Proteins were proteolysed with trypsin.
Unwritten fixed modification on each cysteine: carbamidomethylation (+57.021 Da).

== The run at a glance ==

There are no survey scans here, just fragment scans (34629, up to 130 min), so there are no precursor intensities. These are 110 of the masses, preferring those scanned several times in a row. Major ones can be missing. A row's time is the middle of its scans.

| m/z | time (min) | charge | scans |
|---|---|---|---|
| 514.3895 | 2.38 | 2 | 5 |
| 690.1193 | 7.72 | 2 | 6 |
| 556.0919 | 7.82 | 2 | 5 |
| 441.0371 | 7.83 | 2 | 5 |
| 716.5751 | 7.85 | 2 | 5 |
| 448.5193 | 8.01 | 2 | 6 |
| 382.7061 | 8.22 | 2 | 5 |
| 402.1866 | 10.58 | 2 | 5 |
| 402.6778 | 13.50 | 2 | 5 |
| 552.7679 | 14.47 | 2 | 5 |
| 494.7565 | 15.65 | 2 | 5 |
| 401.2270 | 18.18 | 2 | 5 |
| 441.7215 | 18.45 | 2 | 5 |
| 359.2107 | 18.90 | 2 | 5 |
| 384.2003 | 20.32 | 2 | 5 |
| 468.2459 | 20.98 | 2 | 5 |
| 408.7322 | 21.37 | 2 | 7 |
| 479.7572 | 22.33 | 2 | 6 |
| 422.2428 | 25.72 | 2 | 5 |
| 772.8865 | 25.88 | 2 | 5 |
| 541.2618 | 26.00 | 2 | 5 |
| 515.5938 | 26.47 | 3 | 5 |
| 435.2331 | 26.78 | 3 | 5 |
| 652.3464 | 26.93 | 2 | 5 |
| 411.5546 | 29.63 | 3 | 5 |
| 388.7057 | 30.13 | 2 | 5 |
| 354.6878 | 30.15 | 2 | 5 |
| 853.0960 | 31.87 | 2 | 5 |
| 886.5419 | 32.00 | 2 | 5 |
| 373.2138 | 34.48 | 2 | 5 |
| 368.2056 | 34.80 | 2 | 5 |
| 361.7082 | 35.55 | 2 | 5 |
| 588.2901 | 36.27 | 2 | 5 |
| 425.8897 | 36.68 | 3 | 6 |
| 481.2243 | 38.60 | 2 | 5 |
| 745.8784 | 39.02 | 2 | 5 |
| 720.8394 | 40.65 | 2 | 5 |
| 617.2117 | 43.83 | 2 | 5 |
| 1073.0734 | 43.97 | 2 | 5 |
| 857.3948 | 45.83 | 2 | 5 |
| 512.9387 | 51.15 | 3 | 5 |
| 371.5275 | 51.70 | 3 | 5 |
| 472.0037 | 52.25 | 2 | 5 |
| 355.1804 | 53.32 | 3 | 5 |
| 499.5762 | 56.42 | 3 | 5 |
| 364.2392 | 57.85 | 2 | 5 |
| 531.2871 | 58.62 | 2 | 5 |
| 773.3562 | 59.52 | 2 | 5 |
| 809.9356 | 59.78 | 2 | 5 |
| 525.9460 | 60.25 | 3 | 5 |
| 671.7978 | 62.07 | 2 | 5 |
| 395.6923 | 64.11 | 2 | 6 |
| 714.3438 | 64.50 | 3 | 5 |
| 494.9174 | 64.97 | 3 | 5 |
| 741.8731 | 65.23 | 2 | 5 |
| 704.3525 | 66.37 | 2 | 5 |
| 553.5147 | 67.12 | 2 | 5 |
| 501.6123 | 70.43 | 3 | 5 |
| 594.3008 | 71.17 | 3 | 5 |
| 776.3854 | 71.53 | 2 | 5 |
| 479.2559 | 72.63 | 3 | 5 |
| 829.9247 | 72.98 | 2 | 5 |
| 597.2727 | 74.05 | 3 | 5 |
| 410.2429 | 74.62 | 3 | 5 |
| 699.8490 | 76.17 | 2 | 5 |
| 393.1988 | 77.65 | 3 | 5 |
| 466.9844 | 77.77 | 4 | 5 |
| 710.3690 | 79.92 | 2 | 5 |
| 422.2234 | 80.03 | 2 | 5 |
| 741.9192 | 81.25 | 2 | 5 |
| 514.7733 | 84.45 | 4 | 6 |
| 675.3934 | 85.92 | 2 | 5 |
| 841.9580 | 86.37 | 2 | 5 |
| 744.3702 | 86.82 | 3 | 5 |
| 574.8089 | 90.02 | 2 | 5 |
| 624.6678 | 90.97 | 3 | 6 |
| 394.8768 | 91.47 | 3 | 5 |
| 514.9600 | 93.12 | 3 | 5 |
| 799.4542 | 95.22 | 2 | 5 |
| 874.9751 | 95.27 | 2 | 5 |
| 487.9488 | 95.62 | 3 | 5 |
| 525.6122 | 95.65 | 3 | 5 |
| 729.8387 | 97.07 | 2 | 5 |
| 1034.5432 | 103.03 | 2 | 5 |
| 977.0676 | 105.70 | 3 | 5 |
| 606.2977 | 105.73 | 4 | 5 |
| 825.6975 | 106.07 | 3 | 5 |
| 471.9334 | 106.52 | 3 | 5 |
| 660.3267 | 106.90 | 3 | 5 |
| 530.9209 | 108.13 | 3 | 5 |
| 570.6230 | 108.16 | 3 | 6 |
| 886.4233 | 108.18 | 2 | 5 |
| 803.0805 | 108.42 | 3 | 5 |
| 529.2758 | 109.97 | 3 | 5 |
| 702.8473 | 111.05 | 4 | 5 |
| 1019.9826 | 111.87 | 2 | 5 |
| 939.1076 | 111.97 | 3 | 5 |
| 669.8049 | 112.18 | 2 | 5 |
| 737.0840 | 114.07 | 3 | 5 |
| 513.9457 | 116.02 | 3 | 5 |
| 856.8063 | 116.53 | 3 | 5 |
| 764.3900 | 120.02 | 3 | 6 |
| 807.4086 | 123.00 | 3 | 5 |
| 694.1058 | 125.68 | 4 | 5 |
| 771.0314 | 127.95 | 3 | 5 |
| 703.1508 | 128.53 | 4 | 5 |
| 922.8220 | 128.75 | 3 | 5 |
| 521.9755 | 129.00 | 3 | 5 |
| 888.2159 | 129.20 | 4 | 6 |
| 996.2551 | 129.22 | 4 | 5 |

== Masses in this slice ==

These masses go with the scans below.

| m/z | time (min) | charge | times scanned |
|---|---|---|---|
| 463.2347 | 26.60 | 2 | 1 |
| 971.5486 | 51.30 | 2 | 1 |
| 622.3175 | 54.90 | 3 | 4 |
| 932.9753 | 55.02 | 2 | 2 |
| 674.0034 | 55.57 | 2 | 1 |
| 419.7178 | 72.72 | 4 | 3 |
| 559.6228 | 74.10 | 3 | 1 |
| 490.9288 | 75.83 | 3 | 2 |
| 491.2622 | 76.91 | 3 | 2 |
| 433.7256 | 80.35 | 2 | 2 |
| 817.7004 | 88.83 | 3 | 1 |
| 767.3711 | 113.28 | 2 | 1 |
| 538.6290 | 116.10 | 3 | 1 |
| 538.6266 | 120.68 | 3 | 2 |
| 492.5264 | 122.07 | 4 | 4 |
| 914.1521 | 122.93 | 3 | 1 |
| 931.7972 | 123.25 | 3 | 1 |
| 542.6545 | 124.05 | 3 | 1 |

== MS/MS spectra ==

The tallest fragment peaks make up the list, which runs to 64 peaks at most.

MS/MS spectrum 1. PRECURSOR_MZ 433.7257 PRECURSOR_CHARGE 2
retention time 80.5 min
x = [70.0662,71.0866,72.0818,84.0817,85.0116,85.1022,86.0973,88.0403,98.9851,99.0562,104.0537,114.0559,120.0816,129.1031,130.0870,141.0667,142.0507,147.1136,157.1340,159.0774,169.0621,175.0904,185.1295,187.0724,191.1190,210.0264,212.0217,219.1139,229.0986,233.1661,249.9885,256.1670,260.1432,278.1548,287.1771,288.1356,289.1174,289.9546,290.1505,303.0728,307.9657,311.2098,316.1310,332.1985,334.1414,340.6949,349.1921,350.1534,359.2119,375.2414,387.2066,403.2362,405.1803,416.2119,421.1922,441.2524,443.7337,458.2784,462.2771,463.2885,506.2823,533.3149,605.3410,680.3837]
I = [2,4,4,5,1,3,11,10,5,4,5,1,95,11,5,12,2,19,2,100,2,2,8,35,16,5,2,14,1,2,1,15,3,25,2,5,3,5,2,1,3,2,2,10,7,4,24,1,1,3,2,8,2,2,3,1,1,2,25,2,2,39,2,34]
Explained peaks: 147.1136 y1 +K, 278.1548 y2 +M, 349.1921 y3 +A, 462.2771 y4 +L, 533.3149 y5 +A, 680.3837 y6 +F, 340.6949 y6^2, 187.0724 b2 +DA, 334.1414 b3 +F, 405.1803 b4 +A, 129.1031 y1-H2O, 130.0870 y1-NH3, 260.1432 y2-H2O, 169.0621 b2-H2O, 316.1310 b3-H2O, 88.0403 a1, 159.0774 a2, 157.1340 int(AL-CO), 185.1295 int(AL), 191.1190 int(AF-CO), 219.1139 int(AF), 256.1670 int(ALA), 290.1505 int(AFA), 332.1985 int(FAL), 387.2066 int(ALAM), 403.2362 int(AFAL), 84.0817 imm K-NH3, 86.0973 imm L/I, 104.0537 imm M, 120.0816 imm F
Sequence: DAFALAMK
Estimated probability: 99%

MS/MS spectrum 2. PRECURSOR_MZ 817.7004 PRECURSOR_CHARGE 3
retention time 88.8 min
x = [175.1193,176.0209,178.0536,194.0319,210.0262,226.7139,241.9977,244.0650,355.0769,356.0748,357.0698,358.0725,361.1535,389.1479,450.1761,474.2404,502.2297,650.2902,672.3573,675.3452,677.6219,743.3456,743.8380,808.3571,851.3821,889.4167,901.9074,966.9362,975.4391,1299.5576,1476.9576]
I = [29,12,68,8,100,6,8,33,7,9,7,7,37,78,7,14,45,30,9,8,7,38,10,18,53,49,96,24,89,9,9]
Explained peaks: 175.1193 y1 +R, 450.1761 y3 +CD, 889.4167 y7, 1299.5576 y11, 650.2902 y11^2, 743.3456 y13^2 +SV, 851.3821 y15^2 +SE, 901.9074 y16^2 +T, 975.4391 y17^2 +F, 389.1479 b3 +[Gln->pyro-Glu]-QNY, 502.2297 b4 +L, 966.9362 y17-NH3^2, 361.1535 a3
Sequence: [Gln->pyro-Glu]-QNYLFTSESVSEGHPDKVCDR
Estimated probability: 90%

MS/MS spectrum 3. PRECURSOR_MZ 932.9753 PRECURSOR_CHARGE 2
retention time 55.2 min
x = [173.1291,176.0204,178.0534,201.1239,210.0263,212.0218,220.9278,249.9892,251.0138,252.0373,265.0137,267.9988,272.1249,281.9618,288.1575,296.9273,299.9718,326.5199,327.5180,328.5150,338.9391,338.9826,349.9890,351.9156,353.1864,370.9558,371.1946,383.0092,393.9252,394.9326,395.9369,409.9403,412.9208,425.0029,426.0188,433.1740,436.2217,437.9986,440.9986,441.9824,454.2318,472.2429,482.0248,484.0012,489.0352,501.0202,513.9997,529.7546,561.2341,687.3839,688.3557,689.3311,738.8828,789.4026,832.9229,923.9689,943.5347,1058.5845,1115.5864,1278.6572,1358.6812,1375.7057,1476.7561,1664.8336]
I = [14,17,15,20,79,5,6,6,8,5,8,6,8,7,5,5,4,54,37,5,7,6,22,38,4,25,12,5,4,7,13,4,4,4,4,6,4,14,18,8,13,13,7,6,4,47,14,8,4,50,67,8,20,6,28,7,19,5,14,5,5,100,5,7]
Explained peaks: 687.3839 y7, 943.5347 y9 +QK, 1115.5864 y11 +GD, 1278.6572 y12 +Y, 1375.7057 y13 +P, 688.3557 y13^2, 1476.7561 y14 +T, 738.8828 y14^2, 789.4026 y15^2 +T, 1664.8336 y16 +S, 832.9229 y16^2, 201.1239 b2 +TV, 288.1575 b3 +S, 1358.6812 y13-NH3, 371.1946 b4-H2O, 472.2429 b5-H2O, 173.1291 a2, 923.9689 prec-H2O^2, 433.1740 int(PYGD), 561.2341 int(PYGDQ), 689.3311 int(PYGDQK)
Sequence: TVSTTPYGDQKPGTSGLR
Estimated probability: 90%

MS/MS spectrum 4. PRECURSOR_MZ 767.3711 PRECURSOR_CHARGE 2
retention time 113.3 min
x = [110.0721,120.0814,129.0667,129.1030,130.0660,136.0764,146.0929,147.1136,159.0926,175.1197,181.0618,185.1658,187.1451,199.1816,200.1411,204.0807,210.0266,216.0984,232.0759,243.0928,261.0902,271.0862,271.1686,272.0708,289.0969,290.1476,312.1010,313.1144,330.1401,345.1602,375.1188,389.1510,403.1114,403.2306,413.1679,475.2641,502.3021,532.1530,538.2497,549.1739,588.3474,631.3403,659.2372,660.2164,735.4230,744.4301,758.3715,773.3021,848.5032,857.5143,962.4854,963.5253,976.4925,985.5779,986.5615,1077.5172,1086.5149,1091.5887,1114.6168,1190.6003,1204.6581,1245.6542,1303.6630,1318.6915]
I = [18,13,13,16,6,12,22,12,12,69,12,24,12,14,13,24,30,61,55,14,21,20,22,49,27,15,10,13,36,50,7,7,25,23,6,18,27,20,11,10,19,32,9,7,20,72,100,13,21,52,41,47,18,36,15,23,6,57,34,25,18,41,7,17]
Explained peaks: 175.1197 y1 +R, 290.1476 y2 +D, 403.2306 y3 +I, 502.3021 y4 +V, 631.3403 y5 +E, 744.4301 y6 +L, 857.5143 y7 +I, 985.5779 y8 +Q, 1114.6168 y9 +E, 1245.6542 y10 +M, 289.0969 b2 +QC, 549.1739 b4 +ME, 271.0862 b2-H2O, 272.0708 b2-NH3, 403.1114 b3-NH3, 532.1530 b4-NH3, 659.2372 b5-H2O, 660.2164 b5-NH3, 773.3021 b6-NH3, 758.3715 prec-H2O^2, 261.0902 int(ME), 389.1510 int(MEQ)
Sequence: QCMEQILEVIDR
Estimated probability: 99%

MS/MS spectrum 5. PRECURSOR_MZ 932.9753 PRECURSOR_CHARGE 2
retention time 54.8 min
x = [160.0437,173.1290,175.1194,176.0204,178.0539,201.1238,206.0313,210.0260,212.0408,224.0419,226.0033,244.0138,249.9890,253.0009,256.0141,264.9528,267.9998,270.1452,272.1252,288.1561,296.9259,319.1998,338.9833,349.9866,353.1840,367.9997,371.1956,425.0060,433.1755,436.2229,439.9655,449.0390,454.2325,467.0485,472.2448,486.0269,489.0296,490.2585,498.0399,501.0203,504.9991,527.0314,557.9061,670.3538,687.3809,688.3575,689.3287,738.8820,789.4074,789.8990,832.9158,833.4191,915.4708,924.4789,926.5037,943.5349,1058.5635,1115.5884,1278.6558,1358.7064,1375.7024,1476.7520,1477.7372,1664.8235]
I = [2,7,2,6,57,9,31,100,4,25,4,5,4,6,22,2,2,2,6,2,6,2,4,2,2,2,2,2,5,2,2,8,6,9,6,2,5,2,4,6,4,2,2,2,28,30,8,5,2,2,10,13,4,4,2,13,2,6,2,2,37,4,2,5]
Same precursor as scan 3 and at about the same time. The peaks in common include that scan's y12, y13, y13^2, y14, y14^2, y15^2, y16 and y16^2.
Explained peaks: 175.1194 y1 +R, 687.3809 y7, 943.5349 y9 +QK, 1058.5635 y10 +D, 1115.5884 y11 +G, 1278.6558 y12 +Y, 1375.7024 y13 +P, 688.3575 y13^2, 1476.7520 y14 +T, 738.8820 y14^2, 789.4074 y15^2 +T, 1664.8235 y16 +S, 832.9158 y16^2, 201.1238 b2 +TV, 288.1561 b3 +S, 490.2585 b5 +TT, 670.3538 y7-NH3, 926.5037 y9-NH3, 270.1452 b3-H2O, 371.1956 b4-H2O, 472.2448 b5-H2O, 173.1290 a2, 433.1755 int(PYGD), 689.3287 int(PYGDQK), 833.4191 y16^2 iso1
Sequence: TVSTTPYGDQKPGTSGLR
Estimated probability: 99%

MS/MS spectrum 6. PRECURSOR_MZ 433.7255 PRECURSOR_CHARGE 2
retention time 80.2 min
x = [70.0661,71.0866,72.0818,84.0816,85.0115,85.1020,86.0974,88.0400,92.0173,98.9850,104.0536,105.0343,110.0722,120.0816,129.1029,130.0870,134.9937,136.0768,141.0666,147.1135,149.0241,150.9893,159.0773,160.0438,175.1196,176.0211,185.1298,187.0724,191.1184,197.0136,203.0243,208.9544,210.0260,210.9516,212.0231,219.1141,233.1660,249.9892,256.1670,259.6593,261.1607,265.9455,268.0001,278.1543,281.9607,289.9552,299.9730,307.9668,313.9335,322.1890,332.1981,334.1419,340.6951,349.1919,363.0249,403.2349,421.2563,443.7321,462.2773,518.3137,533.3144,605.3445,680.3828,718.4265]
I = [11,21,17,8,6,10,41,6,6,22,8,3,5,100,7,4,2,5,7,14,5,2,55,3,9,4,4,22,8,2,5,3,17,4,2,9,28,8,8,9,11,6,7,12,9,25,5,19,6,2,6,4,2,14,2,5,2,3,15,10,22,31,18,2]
The same precursor as scan 1 and at about the same time. The peaks in common include scan 1's b3, y1, y2, y3, y4, y5, y6 and y6^2.
Explained peaks: 147.1135 y1 +K, 278.1543 y2 +M, 349.1919 y3 +A, 462.2773 y4 +L, 533.3144 y5 +A, 680.3828 y6 +F, 340.6951 y6^2, 187.0724 b2 +DA, 334.1419 b3 +F, 129.1029 y1-H2O, 130.0870 y1-NH3, 88.0400 a1, 159.0773 a2, 185.1298 int(AL), 191.1184 int(AF-CO), 219.1141 int(AF), 256.1670 int(ALA), 332.1981 int(FAL), 403.2349 int(AFAL), 84.0816 imm K-NH3, 86.0974 imm L/I, 104.0536 imm M, 120.0816 imm F
Sequence: DAFALAMK
Estimated probability: 99%

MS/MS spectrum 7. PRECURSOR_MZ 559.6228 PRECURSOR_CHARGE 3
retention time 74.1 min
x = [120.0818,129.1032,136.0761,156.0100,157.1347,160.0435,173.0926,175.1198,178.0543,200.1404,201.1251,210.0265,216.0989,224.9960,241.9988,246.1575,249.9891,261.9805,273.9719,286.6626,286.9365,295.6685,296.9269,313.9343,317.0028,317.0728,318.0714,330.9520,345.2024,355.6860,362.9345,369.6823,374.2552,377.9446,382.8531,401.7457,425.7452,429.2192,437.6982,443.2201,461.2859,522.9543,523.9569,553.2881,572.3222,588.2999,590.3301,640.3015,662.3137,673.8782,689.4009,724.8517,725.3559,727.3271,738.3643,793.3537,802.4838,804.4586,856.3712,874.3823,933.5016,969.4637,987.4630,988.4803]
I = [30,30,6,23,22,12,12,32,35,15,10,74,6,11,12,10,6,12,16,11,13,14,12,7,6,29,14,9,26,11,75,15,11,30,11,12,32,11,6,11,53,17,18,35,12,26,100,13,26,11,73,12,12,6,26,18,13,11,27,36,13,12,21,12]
Explained peaks: 175.1198 y1 +R, 374.2552 y3 +AK, 461.2859 y4 +S, 590.3301 y5 +E, 295.6685 y5^2, 689.4009 y6 +V, 345.2024 y6^2, 802.4838 y7 +I, 401.7457 y7^2, 673.8782 y12^2, 874.3823 b8, 437.6982 b8^2, 987.4630 b9 +I, 572.3222 y5-H2O, 286.6626 y5-H2O^2, 640.3015 b6-H2O, 727.3271 b7-H2O, 856.3712 b8-H2O, 969.4637 b9-H2O, 173.0926 a2, 553.2881 prec-H2O^3
Sequence: EAEKEASEIVESAKR via the M+1 peak
Estimated probability: 99%

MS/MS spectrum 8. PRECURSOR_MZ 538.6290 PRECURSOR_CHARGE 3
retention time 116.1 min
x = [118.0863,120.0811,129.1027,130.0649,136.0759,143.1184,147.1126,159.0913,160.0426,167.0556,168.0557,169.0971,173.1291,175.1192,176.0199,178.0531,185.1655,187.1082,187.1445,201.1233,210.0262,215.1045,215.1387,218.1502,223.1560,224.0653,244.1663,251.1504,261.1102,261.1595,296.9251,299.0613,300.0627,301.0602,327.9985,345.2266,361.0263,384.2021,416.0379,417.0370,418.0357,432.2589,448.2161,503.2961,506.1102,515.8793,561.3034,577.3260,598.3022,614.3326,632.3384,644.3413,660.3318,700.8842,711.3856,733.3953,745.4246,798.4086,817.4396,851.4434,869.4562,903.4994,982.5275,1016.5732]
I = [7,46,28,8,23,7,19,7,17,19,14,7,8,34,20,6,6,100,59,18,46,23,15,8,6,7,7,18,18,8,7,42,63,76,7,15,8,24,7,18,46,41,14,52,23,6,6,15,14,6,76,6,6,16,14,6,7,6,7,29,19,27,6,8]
Explained peaks: 175.1192 y1 +R, 345.2266 y3 +GL, 432.2589 y4 +S, 503.2961 y5 +A, 632.3384 y6 +E, 745.4246 y7 +I, 903.4994 y9 +SA, 1016.5732 y10 +I, 577.3260 y11^2 +H, 215.1045 b2 +DV, 598.3022 b5 +FVH, 711.3856 b6 +I, 869.4562 b8 +SA, 614.3326 y6-H2O, 851.4434 b8-H2O, 187.1082 a2, 173.1291 int(IS-CO), 201.1233 int(IS), 223.1560 int(HI-CO), 251.1504 int(HI), 384.2021 int(FVH), 120.0811 imm F
Sequence: DVFVHISAIEASGLR
Estimated probability: 99%

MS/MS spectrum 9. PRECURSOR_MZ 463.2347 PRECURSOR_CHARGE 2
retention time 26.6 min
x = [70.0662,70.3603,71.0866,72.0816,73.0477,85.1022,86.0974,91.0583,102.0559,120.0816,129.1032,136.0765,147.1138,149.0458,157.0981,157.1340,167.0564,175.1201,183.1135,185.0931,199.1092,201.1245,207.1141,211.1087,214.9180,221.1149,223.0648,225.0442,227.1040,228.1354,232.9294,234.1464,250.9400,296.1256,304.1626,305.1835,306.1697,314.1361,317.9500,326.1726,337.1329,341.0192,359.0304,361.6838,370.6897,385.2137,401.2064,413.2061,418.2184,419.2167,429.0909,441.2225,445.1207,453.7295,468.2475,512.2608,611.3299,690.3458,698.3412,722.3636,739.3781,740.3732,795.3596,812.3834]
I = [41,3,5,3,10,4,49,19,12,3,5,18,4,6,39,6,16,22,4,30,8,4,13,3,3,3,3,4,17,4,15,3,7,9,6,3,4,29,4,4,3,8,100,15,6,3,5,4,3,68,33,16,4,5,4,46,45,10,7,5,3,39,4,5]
Explained peaks: 147.1138 y1 +K, 234.1464 y2 +S, 305.1835 y3 +A, 468.2475 y4 +Y, 698.3412 y6 +TE, 812.3834 y7 +N, 228.1354 b2 +IN, 129.1032 y1-H2O, 795.3596 y7-NH3, 211.1087 b2-NH3, 86.0974 imm L/I, 102.0559 imm E, 136.0765 imm Y
Sequence: INTEYASK
Estimated probability: 90%

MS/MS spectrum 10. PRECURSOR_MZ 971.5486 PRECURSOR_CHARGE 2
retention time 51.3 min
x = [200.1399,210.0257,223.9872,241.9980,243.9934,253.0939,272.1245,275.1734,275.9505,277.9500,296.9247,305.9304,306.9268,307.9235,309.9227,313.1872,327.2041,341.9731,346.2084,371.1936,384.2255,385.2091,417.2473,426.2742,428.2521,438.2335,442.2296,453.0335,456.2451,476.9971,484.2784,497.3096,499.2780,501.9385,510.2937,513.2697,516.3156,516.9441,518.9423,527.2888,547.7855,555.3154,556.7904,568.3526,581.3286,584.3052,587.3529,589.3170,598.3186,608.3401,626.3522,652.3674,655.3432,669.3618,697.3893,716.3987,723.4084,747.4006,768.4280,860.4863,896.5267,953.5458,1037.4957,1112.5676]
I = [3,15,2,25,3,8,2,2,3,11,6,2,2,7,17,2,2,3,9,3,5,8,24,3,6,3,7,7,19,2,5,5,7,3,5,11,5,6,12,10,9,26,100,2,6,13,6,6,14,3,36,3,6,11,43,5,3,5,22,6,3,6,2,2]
Explained peaks: nothing assigned
Sequence: not identified

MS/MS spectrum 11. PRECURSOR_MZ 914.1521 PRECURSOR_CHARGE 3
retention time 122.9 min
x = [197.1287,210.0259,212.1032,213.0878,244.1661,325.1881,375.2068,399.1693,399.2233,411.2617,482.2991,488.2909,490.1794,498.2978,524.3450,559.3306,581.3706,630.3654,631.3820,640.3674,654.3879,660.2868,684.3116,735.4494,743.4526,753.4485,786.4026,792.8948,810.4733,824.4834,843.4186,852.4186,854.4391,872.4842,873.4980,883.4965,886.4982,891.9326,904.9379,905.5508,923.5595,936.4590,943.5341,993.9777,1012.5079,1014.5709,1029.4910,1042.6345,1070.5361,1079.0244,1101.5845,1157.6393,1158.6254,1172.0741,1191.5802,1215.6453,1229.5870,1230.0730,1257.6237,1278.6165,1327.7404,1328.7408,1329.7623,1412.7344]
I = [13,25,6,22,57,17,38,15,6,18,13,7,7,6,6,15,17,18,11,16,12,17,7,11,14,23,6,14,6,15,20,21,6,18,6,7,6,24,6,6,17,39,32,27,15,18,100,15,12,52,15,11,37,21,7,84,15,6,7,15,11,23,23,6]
Explained peaks: 244.1661 y2 +PK, 375.2068 y3 +M, 488.2909 y4 +L, 559.3306 y5 +A, 630.3654 y6 +A, 743.4526 y7 +L, 872.4842 y8 +E, 943.5341 y9 +A, 1014.5709 y10 +A, 1158.6254 y12 +GS, 1215.6453 y13 +G, 1328.7408 y14 +I, 654.3879 b6, 753.4485 b7 +V, 824.4834 b8 +A, 923.5595 b9 +V, 1412.7344 b14, 197.1287 b2-H2O, 325.1881 b3-H2O, 735.4494 b7-H2O, 905.5508 b9-H2O, 411.2617 int(PTLV), 482.2991 int(PTLVA), 581.3706 int(PTLVAV)
Sequence: ITQPTLVAVGTTDDIGGSAAELAALMPK
Estimated probability: 99%

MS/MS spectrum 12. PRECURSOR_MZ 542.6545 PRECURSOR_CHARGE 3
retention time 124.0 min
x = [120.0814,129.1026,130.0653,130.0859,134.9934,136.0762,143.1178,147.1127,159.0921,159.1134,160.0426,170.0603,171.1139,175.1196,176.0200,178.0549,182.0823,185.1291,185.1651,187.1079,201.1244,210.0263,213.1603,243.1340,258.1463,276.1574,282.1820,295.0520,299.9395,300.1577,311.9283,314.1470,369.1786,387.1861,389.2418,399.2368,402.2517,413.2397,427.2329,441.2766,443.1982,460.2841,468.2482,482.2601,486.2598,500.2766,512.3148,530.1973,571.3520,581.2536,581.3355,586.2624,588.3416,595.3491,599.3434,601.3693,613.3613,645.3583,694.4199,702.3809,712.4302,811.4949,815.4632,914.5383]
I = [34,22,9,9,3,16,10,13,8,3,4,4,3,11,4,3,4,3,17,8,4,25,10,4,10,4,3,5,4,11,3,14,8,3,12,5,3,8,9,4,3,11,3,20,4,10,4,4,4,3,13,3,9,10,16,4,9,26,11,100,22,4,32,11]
Explained peaks: 147.1127 y1 +K, 276.1574 y2 +E, 389.2418 y3 +I, 460.2841 y4 +A, 588.3416 y6 +GA, 645.3583 y7 +G, 702.3809 y8 +G, 815.4632 y9 +L, 914.5383 y10 +V, 187.1079 b2 +VS, 486.2598 b5 +LAD, 599.3434 b6 +L, 712.4302 b7 +I, 811.4949 b8 +V, 129.1026 y1-H2O, 130.0859 y1-NH3, 258.1463 y2-H2O, 399.2368 y9-H2O^2, 282.1820 b3-H2O, 468.2482 b5-H2O, 581.3355 b6-H2O, 694.4199 b7-H2O, 159.1134 a2, 571.3520 a6, 143.1178 int(LG-CO), 171.1139 int(LG), 185.1291 int(LA), 185.1651 int(IV-CO), 201.1244 int(SL), 213.1603 int(IV), 243.1340 int(IE), 300.1577 int(LAD), 413.2397 int(LADL), 441.2766 int(DLIV)
Sequence: VSLADLIVLGGGAAIEK
Estimated probability: 99%

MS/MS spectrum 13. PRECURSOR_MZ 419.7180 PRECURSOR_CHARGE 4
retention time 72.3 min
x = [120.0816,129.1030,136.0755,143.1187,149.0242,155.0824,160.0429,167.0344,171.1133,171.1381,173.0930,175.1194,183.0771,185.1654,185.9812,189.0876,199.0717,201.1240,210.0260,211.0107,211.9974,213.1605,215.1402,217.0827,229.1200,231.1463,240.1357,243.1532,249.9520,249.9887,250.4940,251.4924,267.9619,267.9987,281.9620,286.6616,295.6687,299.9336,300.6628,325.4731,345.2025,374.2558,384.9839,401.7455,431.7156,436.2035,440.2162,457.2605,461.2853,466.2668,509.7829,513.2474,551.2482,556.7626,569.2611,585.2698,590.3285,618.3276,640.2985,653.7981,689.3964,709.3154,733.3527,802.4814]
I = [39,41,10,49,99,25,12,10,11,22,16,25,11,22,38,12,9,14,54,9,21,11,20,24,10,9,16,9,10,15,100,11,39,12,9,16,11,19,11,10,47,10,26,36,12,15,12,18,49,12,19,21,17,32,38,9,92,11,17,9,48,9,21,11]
Explained peaks: 175.1194 y1 +R, 374.2558 y3 +AK, 461.2853 y4 +S, 231.1463 y4^2, 590.3285 y5 +E, 295.6687 y5^2, 689.3964 y6 +V, 345.2025 y6^2, 802.4814 y7 +I, 401.7455 y7^2, 466.2668 y8^2 +E, 509.7829 y9^2 +S, 286.6616 y5-H2O^2, 457.2605 y8-H2O^2, 183.0771 b2-H2O, 440.2162 b4-H2O, 569.2611 b5-H2O, 640.2985 b6-H2O, 173.0930 a2
Sequence: EAEKEASEIVESAKR
Estimated probability: 99%

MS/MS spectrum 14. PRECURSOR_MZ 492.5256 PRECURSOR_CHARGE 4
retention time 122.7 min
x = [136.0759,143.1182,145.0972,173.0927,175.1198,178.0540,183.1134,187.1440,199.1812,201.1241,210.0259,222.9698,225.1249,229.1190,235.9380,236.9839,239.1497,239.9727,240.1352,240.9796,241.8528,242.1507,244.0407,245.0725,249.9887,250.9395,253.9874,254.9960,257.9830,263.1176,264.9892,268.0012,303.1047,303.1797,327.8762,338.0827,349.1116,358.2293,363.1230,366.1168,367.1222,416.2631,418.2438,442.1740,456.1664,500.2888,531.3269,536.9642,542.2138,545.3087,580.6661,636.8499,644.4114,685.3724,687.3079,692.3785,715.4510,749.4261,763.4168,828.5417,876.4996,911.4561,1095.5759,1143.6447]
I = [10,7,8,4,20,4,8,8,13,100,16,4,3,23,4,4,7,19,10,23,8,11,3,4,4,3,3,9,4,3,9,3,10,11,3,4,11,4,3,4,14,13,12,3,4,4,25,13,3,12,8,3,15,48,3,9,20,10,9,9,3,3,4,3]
Explained peaks: nothing assigned
Sequence: unassigned

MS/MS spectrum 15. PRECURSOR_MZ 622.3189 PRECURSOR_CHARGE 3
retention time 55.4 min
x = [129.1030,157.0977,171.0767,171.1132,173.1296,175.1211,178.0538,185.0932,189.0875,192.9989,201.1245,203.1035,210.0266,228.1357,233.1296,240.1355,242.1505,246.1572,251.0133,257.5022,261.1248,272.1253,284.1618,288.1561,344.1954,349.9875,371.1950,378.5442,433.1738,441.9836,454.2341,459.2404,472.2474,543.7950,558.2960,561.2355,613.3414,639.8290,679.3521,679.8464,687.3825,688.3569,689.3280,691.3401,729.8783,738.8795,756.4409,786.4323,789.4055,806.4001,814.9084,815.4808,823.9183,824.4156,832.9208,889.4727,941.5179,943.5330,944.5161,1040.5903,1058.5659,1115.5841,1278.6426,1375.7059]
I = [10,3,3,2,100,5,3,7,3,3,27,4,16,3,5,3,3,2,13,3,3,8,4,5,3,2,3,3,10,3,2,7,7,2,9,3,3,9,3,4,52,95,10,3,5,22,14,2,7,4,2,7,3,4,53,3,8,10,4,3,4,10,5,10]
The same neutral mass as scan 3, in a different charge state and at about the same time. Shared peaks include that scan's y9, y11, y12, y13, y13^2, y14^2, y15^2 and y16^2.
Explained peaks: 175.1211 y1 +R, 687.3825 y7, 344.1954 y7^2, 815.4808 y8 +K, 943.5330 y9 +Q, 1058.5659 y10 +D, 1115.5841 y11 +G, 558.2960 y11^2, 1278.6426 y12 +Y, 639.8290 y12^2, 1375.7059 y13 +P, 688.3569 y13^2, 738.8795 y14^2 +T, 789.4055 y15^2 +T, 832.9208 y16^2 +S, 201.1245 b2 +TV, 288.1561 b3 +S, 679.3521 y13-H2O^2, 679.8464 y13-NH3^2, 729.8783 y14-H2O^2, 823.9183 y16-H2O^2, 824.4156 y16-NH3^2, 371.1950 b4-H2O, 472.2474 b5-H2O, 173.1296 a2, 171.0767 int(ST-H2O), 171.1132 int(GL), 185.0932 int(TT-H2O), 189.0875 int(ST), 203.1035 int(TT), 233.1296 int(PY-CO), 261.1248 int(PY), 433.1738 int(PYGD), 561.2355 int(PYGDQ), 689.3280 int(PYGDQK)
Sequence: TVSTTPYGDQKPGTSGLR
Estimated probability: 99%

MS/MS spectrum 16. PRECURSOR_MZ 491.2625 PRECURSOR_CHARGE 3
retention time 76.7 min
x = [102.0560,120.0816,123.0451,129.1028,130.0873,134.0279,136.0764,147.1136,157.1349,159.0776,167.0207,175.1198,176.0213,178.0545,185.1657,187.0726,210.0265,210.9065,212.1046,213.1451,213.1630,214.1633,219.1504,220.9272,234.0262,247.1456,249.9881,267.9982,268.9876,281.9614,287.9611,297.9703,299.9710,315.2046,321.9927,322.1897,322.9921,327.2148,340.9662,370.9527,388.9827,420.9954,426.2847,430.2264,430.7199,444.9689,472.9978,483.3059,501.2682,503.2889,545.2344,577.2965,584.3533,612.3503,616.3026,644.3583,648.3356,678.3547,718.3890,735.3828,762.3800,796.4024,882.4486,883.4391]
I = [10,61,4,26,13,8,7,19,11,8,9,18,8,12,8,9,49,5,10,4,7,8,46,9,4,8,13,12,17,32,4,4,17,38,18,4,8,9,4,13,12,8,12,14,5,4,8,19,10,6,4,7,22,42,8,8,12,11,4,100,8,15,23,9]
Explained peaks: 147.1136 y1 +K, 315.2046 y3 +PA, 430.2264 y4 +D, 577.2965 y5 +F, 648.3356 y6 +A, 762.3800 y7 +N, 327.2148 b3 +RGI, 426.2847 b4 +V, 483.3059 b5 +G, 612.3503 b6 +E, 129.1028 y1-H2O, 130.0873 y1-NH3, 584.3533 a6, 545.2344 int(PNAFD), 102.0560 imm E, 120.0816 imm F
Sequence: RGIVGEPNAFDPAK via the M+1 peak
Estimated probability: 99%

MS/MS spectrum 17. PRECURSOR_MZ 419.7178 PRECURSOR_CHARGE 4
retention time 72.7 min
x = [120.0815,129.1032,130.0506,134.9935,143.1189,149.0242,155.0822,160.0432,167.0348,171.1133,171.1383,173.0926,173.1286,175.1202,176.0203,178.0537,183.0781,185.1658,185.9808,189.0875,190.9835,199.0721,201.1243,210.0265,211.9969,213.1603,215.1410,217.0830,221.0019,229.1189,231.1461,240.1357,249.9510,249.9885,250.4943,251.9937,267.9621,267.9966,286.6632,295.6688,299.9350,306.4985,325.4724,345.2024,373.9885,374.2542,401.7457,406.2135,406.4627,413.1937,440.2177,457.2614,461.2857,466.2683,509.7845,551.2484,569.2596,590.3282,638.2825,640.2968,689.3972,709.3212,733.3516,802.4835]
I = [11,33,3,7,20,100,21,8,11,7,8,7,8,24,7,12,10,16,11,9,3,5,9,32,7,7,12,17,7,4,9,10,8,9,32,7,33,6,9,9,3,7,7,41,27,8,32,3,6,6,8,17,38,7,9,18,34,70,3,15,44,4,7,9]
The same precursor as scan 13 and at about the same time. The peaks in common include that scan's y5, y5^2, y6, y6^2, y7, y7^2, y8^2 and y9^2.
Explained peaks: 175.1202 y1 +R, 374.2542 y3 +AK, 461.2857 y4 +S, 231.1461 y4^2, 590.3282 y5 +E, 295.6688 y5^2, 689.3972 y6 +V, 345.2024 y6^2, 802.4835 y7 +I, 401.7457 y7^2, 466.2683 y8^2 +E, 509.7845 y9^2 +S, 286.6632 y5-H2O^2, 457.2614 y8-H2O^2, 183.0781 b2-H2O, 440.2177 b4-H2O, 569.2596 b5-H2O, 640.2968 b6-H2O, 173.0926 a2, 185.1658 int(IV-CO), 189.0875 int(SE-CO), 199.0721 int(SE-H2O), 201.1243 int(VE-CO), 213.1603 int(IV), 217.0830 int(SE), 229.1189 int(VE)
Sequence: EAEKEASEIVESAKR
Estimated probability: 99%

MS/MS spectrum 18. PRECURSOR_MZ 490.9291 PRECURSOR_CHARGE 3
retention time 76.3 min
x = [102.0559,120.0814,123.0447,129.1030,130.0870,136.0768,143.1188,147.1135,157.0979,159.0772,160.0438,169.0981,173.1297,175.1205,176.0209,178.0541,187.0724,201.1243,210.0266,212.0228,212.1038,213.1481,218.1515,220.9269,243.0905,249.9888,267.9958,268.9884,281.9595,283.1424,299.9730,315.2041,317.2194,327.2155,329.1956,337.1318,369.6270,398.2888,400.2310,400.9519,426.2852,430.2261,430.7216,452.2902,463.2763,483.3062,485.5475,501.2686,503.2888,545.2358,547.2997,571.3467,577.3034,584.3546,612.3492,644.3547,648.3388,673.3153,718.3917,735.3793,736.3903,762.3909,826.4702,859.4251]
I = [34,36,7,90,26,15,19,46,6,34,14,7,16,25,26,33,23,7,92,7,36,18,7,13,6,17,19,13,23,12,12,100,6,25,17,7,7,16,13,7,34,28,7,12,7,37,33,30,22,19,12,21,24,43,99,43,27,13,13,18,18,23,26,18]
Explained peaks: 147.1135 y1 +K, 218.1515 y2 +A, 315.2041 y3 +P, 577.3034 y5 +FD, 648.3388 y6 +A, 327.2155 b3 +RGI, 426.2852 b4 +V, 483.3062 b5 +G, 612.3492 b6 +E, 129.1030 y1-H2O, 130.0870 y1-NH3, 201.1243 y2-NH3, 398.2888 a4, 584.3546 a6, 283.1424 int(PNA), 545.2358 int(PNAFD), 102.0559 imm E, 120.0814 imm F
Sequence: RGIVGEPNAFDPAK
Estimated probability: 99%

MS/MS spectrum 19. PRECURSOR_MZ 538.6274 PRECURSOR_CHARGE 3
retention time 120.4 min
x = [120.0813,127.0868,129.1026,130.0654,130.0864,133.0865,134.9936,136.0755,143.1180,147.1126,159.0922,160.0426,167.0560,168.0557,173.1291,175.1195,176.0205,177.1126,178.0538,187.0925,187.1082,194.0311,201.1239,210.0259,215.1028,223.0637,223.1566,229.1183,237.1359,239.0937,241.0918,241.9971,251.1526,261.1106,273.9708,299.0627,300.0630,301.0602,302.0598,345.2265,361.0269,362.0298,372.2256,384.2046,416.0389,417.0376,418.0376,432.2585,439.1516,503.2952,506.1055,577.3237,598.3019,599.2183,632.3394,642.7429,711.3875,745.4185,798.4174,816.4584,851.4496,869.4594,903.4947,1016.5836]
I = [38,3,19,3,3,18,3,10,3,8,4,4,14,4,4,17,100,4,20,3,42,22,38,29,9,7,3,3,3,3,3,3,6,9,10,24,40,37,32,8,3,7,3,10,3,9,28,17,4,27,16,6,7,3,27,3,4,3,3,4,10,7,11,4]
The same precursor as scan 8, but 4 min later. The peaks in common include that scan's y3, y4, y5, y6, y7, y9, y10 and y11^2.
Explained peaks: 175.1195 y1 +R, 345.2265 y3 +GL, 432.2585 y4 +S, 503.2952 y5 +A, 632.3394 y6 +E, 745.4185 y7 +I, 816.4584 y8 +A, 903.4947 y9 +S, 1016.5836 y10 +I, 577.3237 y11^2 +H, 215.1028 b2 +DV, 598.3019 b5 +FVH, 711.3875 b6 +I, 798.4174 b7 +S, 869.4594 b8 +A, 851.4496 b8-H2O, 187.1082 a2, 384.2046 int(FVH), 120.0813 imm F
Sequence: DVFVHISAIEASGLR
Estimated probability: 99%

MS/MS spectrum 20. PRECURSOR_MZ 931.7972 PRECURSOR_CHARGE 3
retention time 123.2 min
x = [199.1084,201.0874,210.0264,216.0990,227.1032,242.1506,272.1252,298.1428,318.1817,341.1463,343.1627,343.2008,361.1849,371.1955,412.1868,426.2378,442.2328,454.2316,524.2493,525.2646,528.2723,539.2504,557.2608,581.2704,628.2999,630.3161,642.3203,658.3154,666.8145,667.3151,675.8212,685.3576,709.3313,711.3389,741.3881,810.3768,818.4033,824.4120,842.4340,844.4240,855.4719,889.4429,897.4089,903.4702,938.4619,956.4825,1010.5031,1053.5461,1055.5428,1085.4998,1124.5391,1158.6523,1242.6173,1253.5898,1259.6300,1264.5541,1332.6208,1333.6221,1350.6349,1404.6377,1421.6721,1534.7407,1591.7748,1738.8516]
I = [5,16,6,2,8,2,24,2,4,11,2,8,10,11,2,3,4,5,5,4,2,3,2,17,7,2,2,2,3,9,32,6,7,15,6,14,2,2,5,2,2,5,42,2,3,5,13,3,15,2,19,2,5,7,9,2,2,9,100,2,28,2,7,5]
Explained peaks: 361.1849 y3 +GER, 524.2493 y4 +Y, 581.2704 y5 +G, 709.3313 y6 +Q, 810.3768 y7 +T, 897.4089 y8 +S, 1010.5031 y9 +L, 1124.5391 y10 +N, 1253.5898 y11 +E, 1350.6349 y12 +P, 675.8212 y12^2, 1421.6721 y13 +A, 711.3389 y13^2, 1534.7407 y14 +I, 1591.7748 y15 +G, 1738.8516 y16 +F, 201.0874 b2 +AE, 272.1252 b3 +A, 371.1955 b4 +V, 442.2328 b5 +A, 557.2608 b6 +D, 628.2999 b7 +A, 741.3881 b8 +L, 842.4340 b9 +T, 956.4825 b10 +N, 1055.5428 b11 +V, 1259.6300 b13 +FG, 1332.6208 y12-H2O, 1333.6221 y12-NH3, 666.8145 y12-H2O^2, 667.3151 y12-NH3^2, 1404.6377 y13-NH3, 539.2504 b6-H2O, 824.4120 b9-H2O, 938.4619 b10-H2O, 1242.6173 b13-NH3, 343.2008 a4, 199.1084 int(PE-CO), 216.0990 int(TN), 227.1032 int(PE), 242.1506 int(AVA), 298.1428 int(APE), 318.1817 int(FGI), 341.1463 int(PEN), 412.1868 int(APEN), 454.2316 int(PENL)
Sequence: AEAVADALTNVFGIAPENLSTQGYGER
Estimated probability: 99%

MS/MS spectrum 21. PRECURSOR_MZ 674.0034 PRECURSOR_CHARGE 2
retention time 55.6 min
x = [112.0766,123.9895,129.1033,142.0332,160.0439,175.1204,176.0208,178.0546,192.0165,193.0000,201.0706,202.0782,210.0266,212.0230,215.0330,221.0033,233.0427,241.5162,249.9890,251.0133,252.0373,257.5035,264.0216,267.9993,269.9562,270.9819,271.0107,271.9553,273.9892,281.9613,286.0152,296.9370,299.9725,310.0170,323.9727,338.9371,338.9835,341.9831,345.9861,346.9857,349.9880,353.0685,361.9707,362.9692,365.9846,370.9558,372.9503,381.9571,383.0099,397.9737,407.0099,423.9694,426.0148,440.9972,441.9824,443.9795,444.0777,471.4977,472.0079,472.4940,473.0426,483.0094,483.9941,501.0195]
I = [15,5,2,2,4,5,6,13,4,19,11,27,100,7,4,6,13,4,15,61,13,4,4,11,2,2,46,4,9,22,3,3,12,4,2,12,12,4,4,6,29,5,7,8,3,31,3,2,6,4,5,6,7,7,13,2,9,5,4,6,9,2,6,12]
Explained peaks: nothing assigned
Sequence: unidentified

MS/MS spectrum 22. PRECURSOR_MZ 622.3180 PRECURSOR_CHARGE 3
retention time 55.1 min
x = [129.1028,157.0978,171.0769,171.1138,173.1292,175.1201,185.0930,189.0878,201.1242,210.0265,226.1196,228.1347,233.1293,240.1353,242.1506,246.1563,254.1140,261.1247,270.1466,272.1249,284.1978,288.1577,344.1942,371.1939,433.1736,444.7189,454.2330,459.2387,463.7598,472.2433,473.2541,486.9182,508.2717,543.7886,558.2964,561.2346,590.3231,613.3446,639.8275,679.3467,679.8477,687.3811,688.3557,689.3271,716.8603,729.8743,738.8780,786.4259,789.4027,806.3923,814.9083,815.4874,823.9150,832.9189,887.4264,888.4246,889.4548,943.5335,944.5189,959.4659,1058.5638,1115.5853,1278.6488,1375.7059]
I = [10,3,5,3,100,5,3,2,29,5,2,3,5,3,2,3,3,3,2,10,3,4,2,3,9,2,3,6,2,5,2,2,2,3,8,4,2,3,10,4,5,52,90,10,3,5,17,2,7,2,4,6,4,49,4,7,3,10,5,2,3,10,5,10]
Same precursor as scan 15 and at about the same time. The peaks in common include scan 15's y11^2, y12, y12^2, y13, y13^2, y14^2, y15^2 and y16^2.
Explained peaks: 175.1201 y1 +R, 590.3231 y6, 687.3811 y7 +P, 344.1942 y7^2, 943.5335 y9 +QK, 1058.5638 y10 +D, 1115.5853 y11 +G, 558.2964 y11^2, 1278.6488 y12 +Y, 639.8275 y12^2, 1375.7059 y13 +P, 688.3557 y13^2, 738.8780 y14^2 +T, 789.4027 y15^2 +T, 832.9189 y16^2 +S, 201.1242 b2 +TV, 288.1577 b3 +S, 463.7598 y9-NH3^2, 679.3467 y13-H2O^2, 679.8477 y13-NH3^2, 729.8743 y14-H2O^2, 823.9150 y16-H2O^2, 270.1466 b3-H2O, 371.1939 b4-H2O, 472.2433 b5-H2O, 173.1292 a2, 171.0769 int(ST-H2O), 171.1138 int(GL), 189.0878 int(ST), 233.1293 int(PY-CO), 261.1247 int(PY), 433.1736 int(PYGD), 561.2346 int(PYGDQ), 689.3271 int(PYGDQK)
Sequence: TVSTTPYGDQKPGTSGLR
Estimated probability: 99%

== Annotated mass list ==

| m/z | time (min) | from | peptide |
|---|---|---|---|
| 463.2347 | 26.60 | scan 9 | INTEYASK |
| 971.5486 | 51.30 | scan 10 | not assigned |
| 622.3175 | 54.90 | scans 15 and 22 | TVSTTPYGDQKPGTSGLR |
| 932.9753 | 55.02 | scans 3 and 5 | TVSTTPYGDQKPGTSGLR |
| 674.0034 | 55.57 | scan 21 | not assigned |
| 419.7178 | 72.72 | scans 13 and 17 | EAEKEASEIVESAKR |
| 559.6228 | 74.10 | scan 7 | EAEKEASEIVESAKR via the M+1 peak |
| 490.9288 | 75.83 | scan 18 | RGIVGEPNAFDPAK |
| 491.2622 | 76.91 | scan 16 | RGIVGEPNAFDPAK via the M+1 peak |
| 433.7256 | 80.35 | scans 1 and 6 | DAFALAMK |
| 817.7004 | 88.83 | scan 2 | [Gln->pyro-Glu]-QNYLFTSESVSEGHPDKVCDR |
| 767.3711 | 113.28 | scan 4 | QCMEQILEVIDR |
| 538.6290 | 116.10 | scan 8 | DVFVHISAIEASGLR |
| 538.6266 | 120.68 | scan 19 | DVFVHISAIEASGLR |
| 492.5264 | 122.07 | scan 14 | not assigned |
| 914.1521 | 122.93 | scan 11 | ITQPTLVAVGTTDDIGGSAAELAALMPK |
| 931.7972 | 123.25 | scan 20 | AEAVADALTNVFGIAPENLSTQGYGER |
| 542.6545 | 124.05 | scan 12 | VSLADLIVLGGGAAIEK |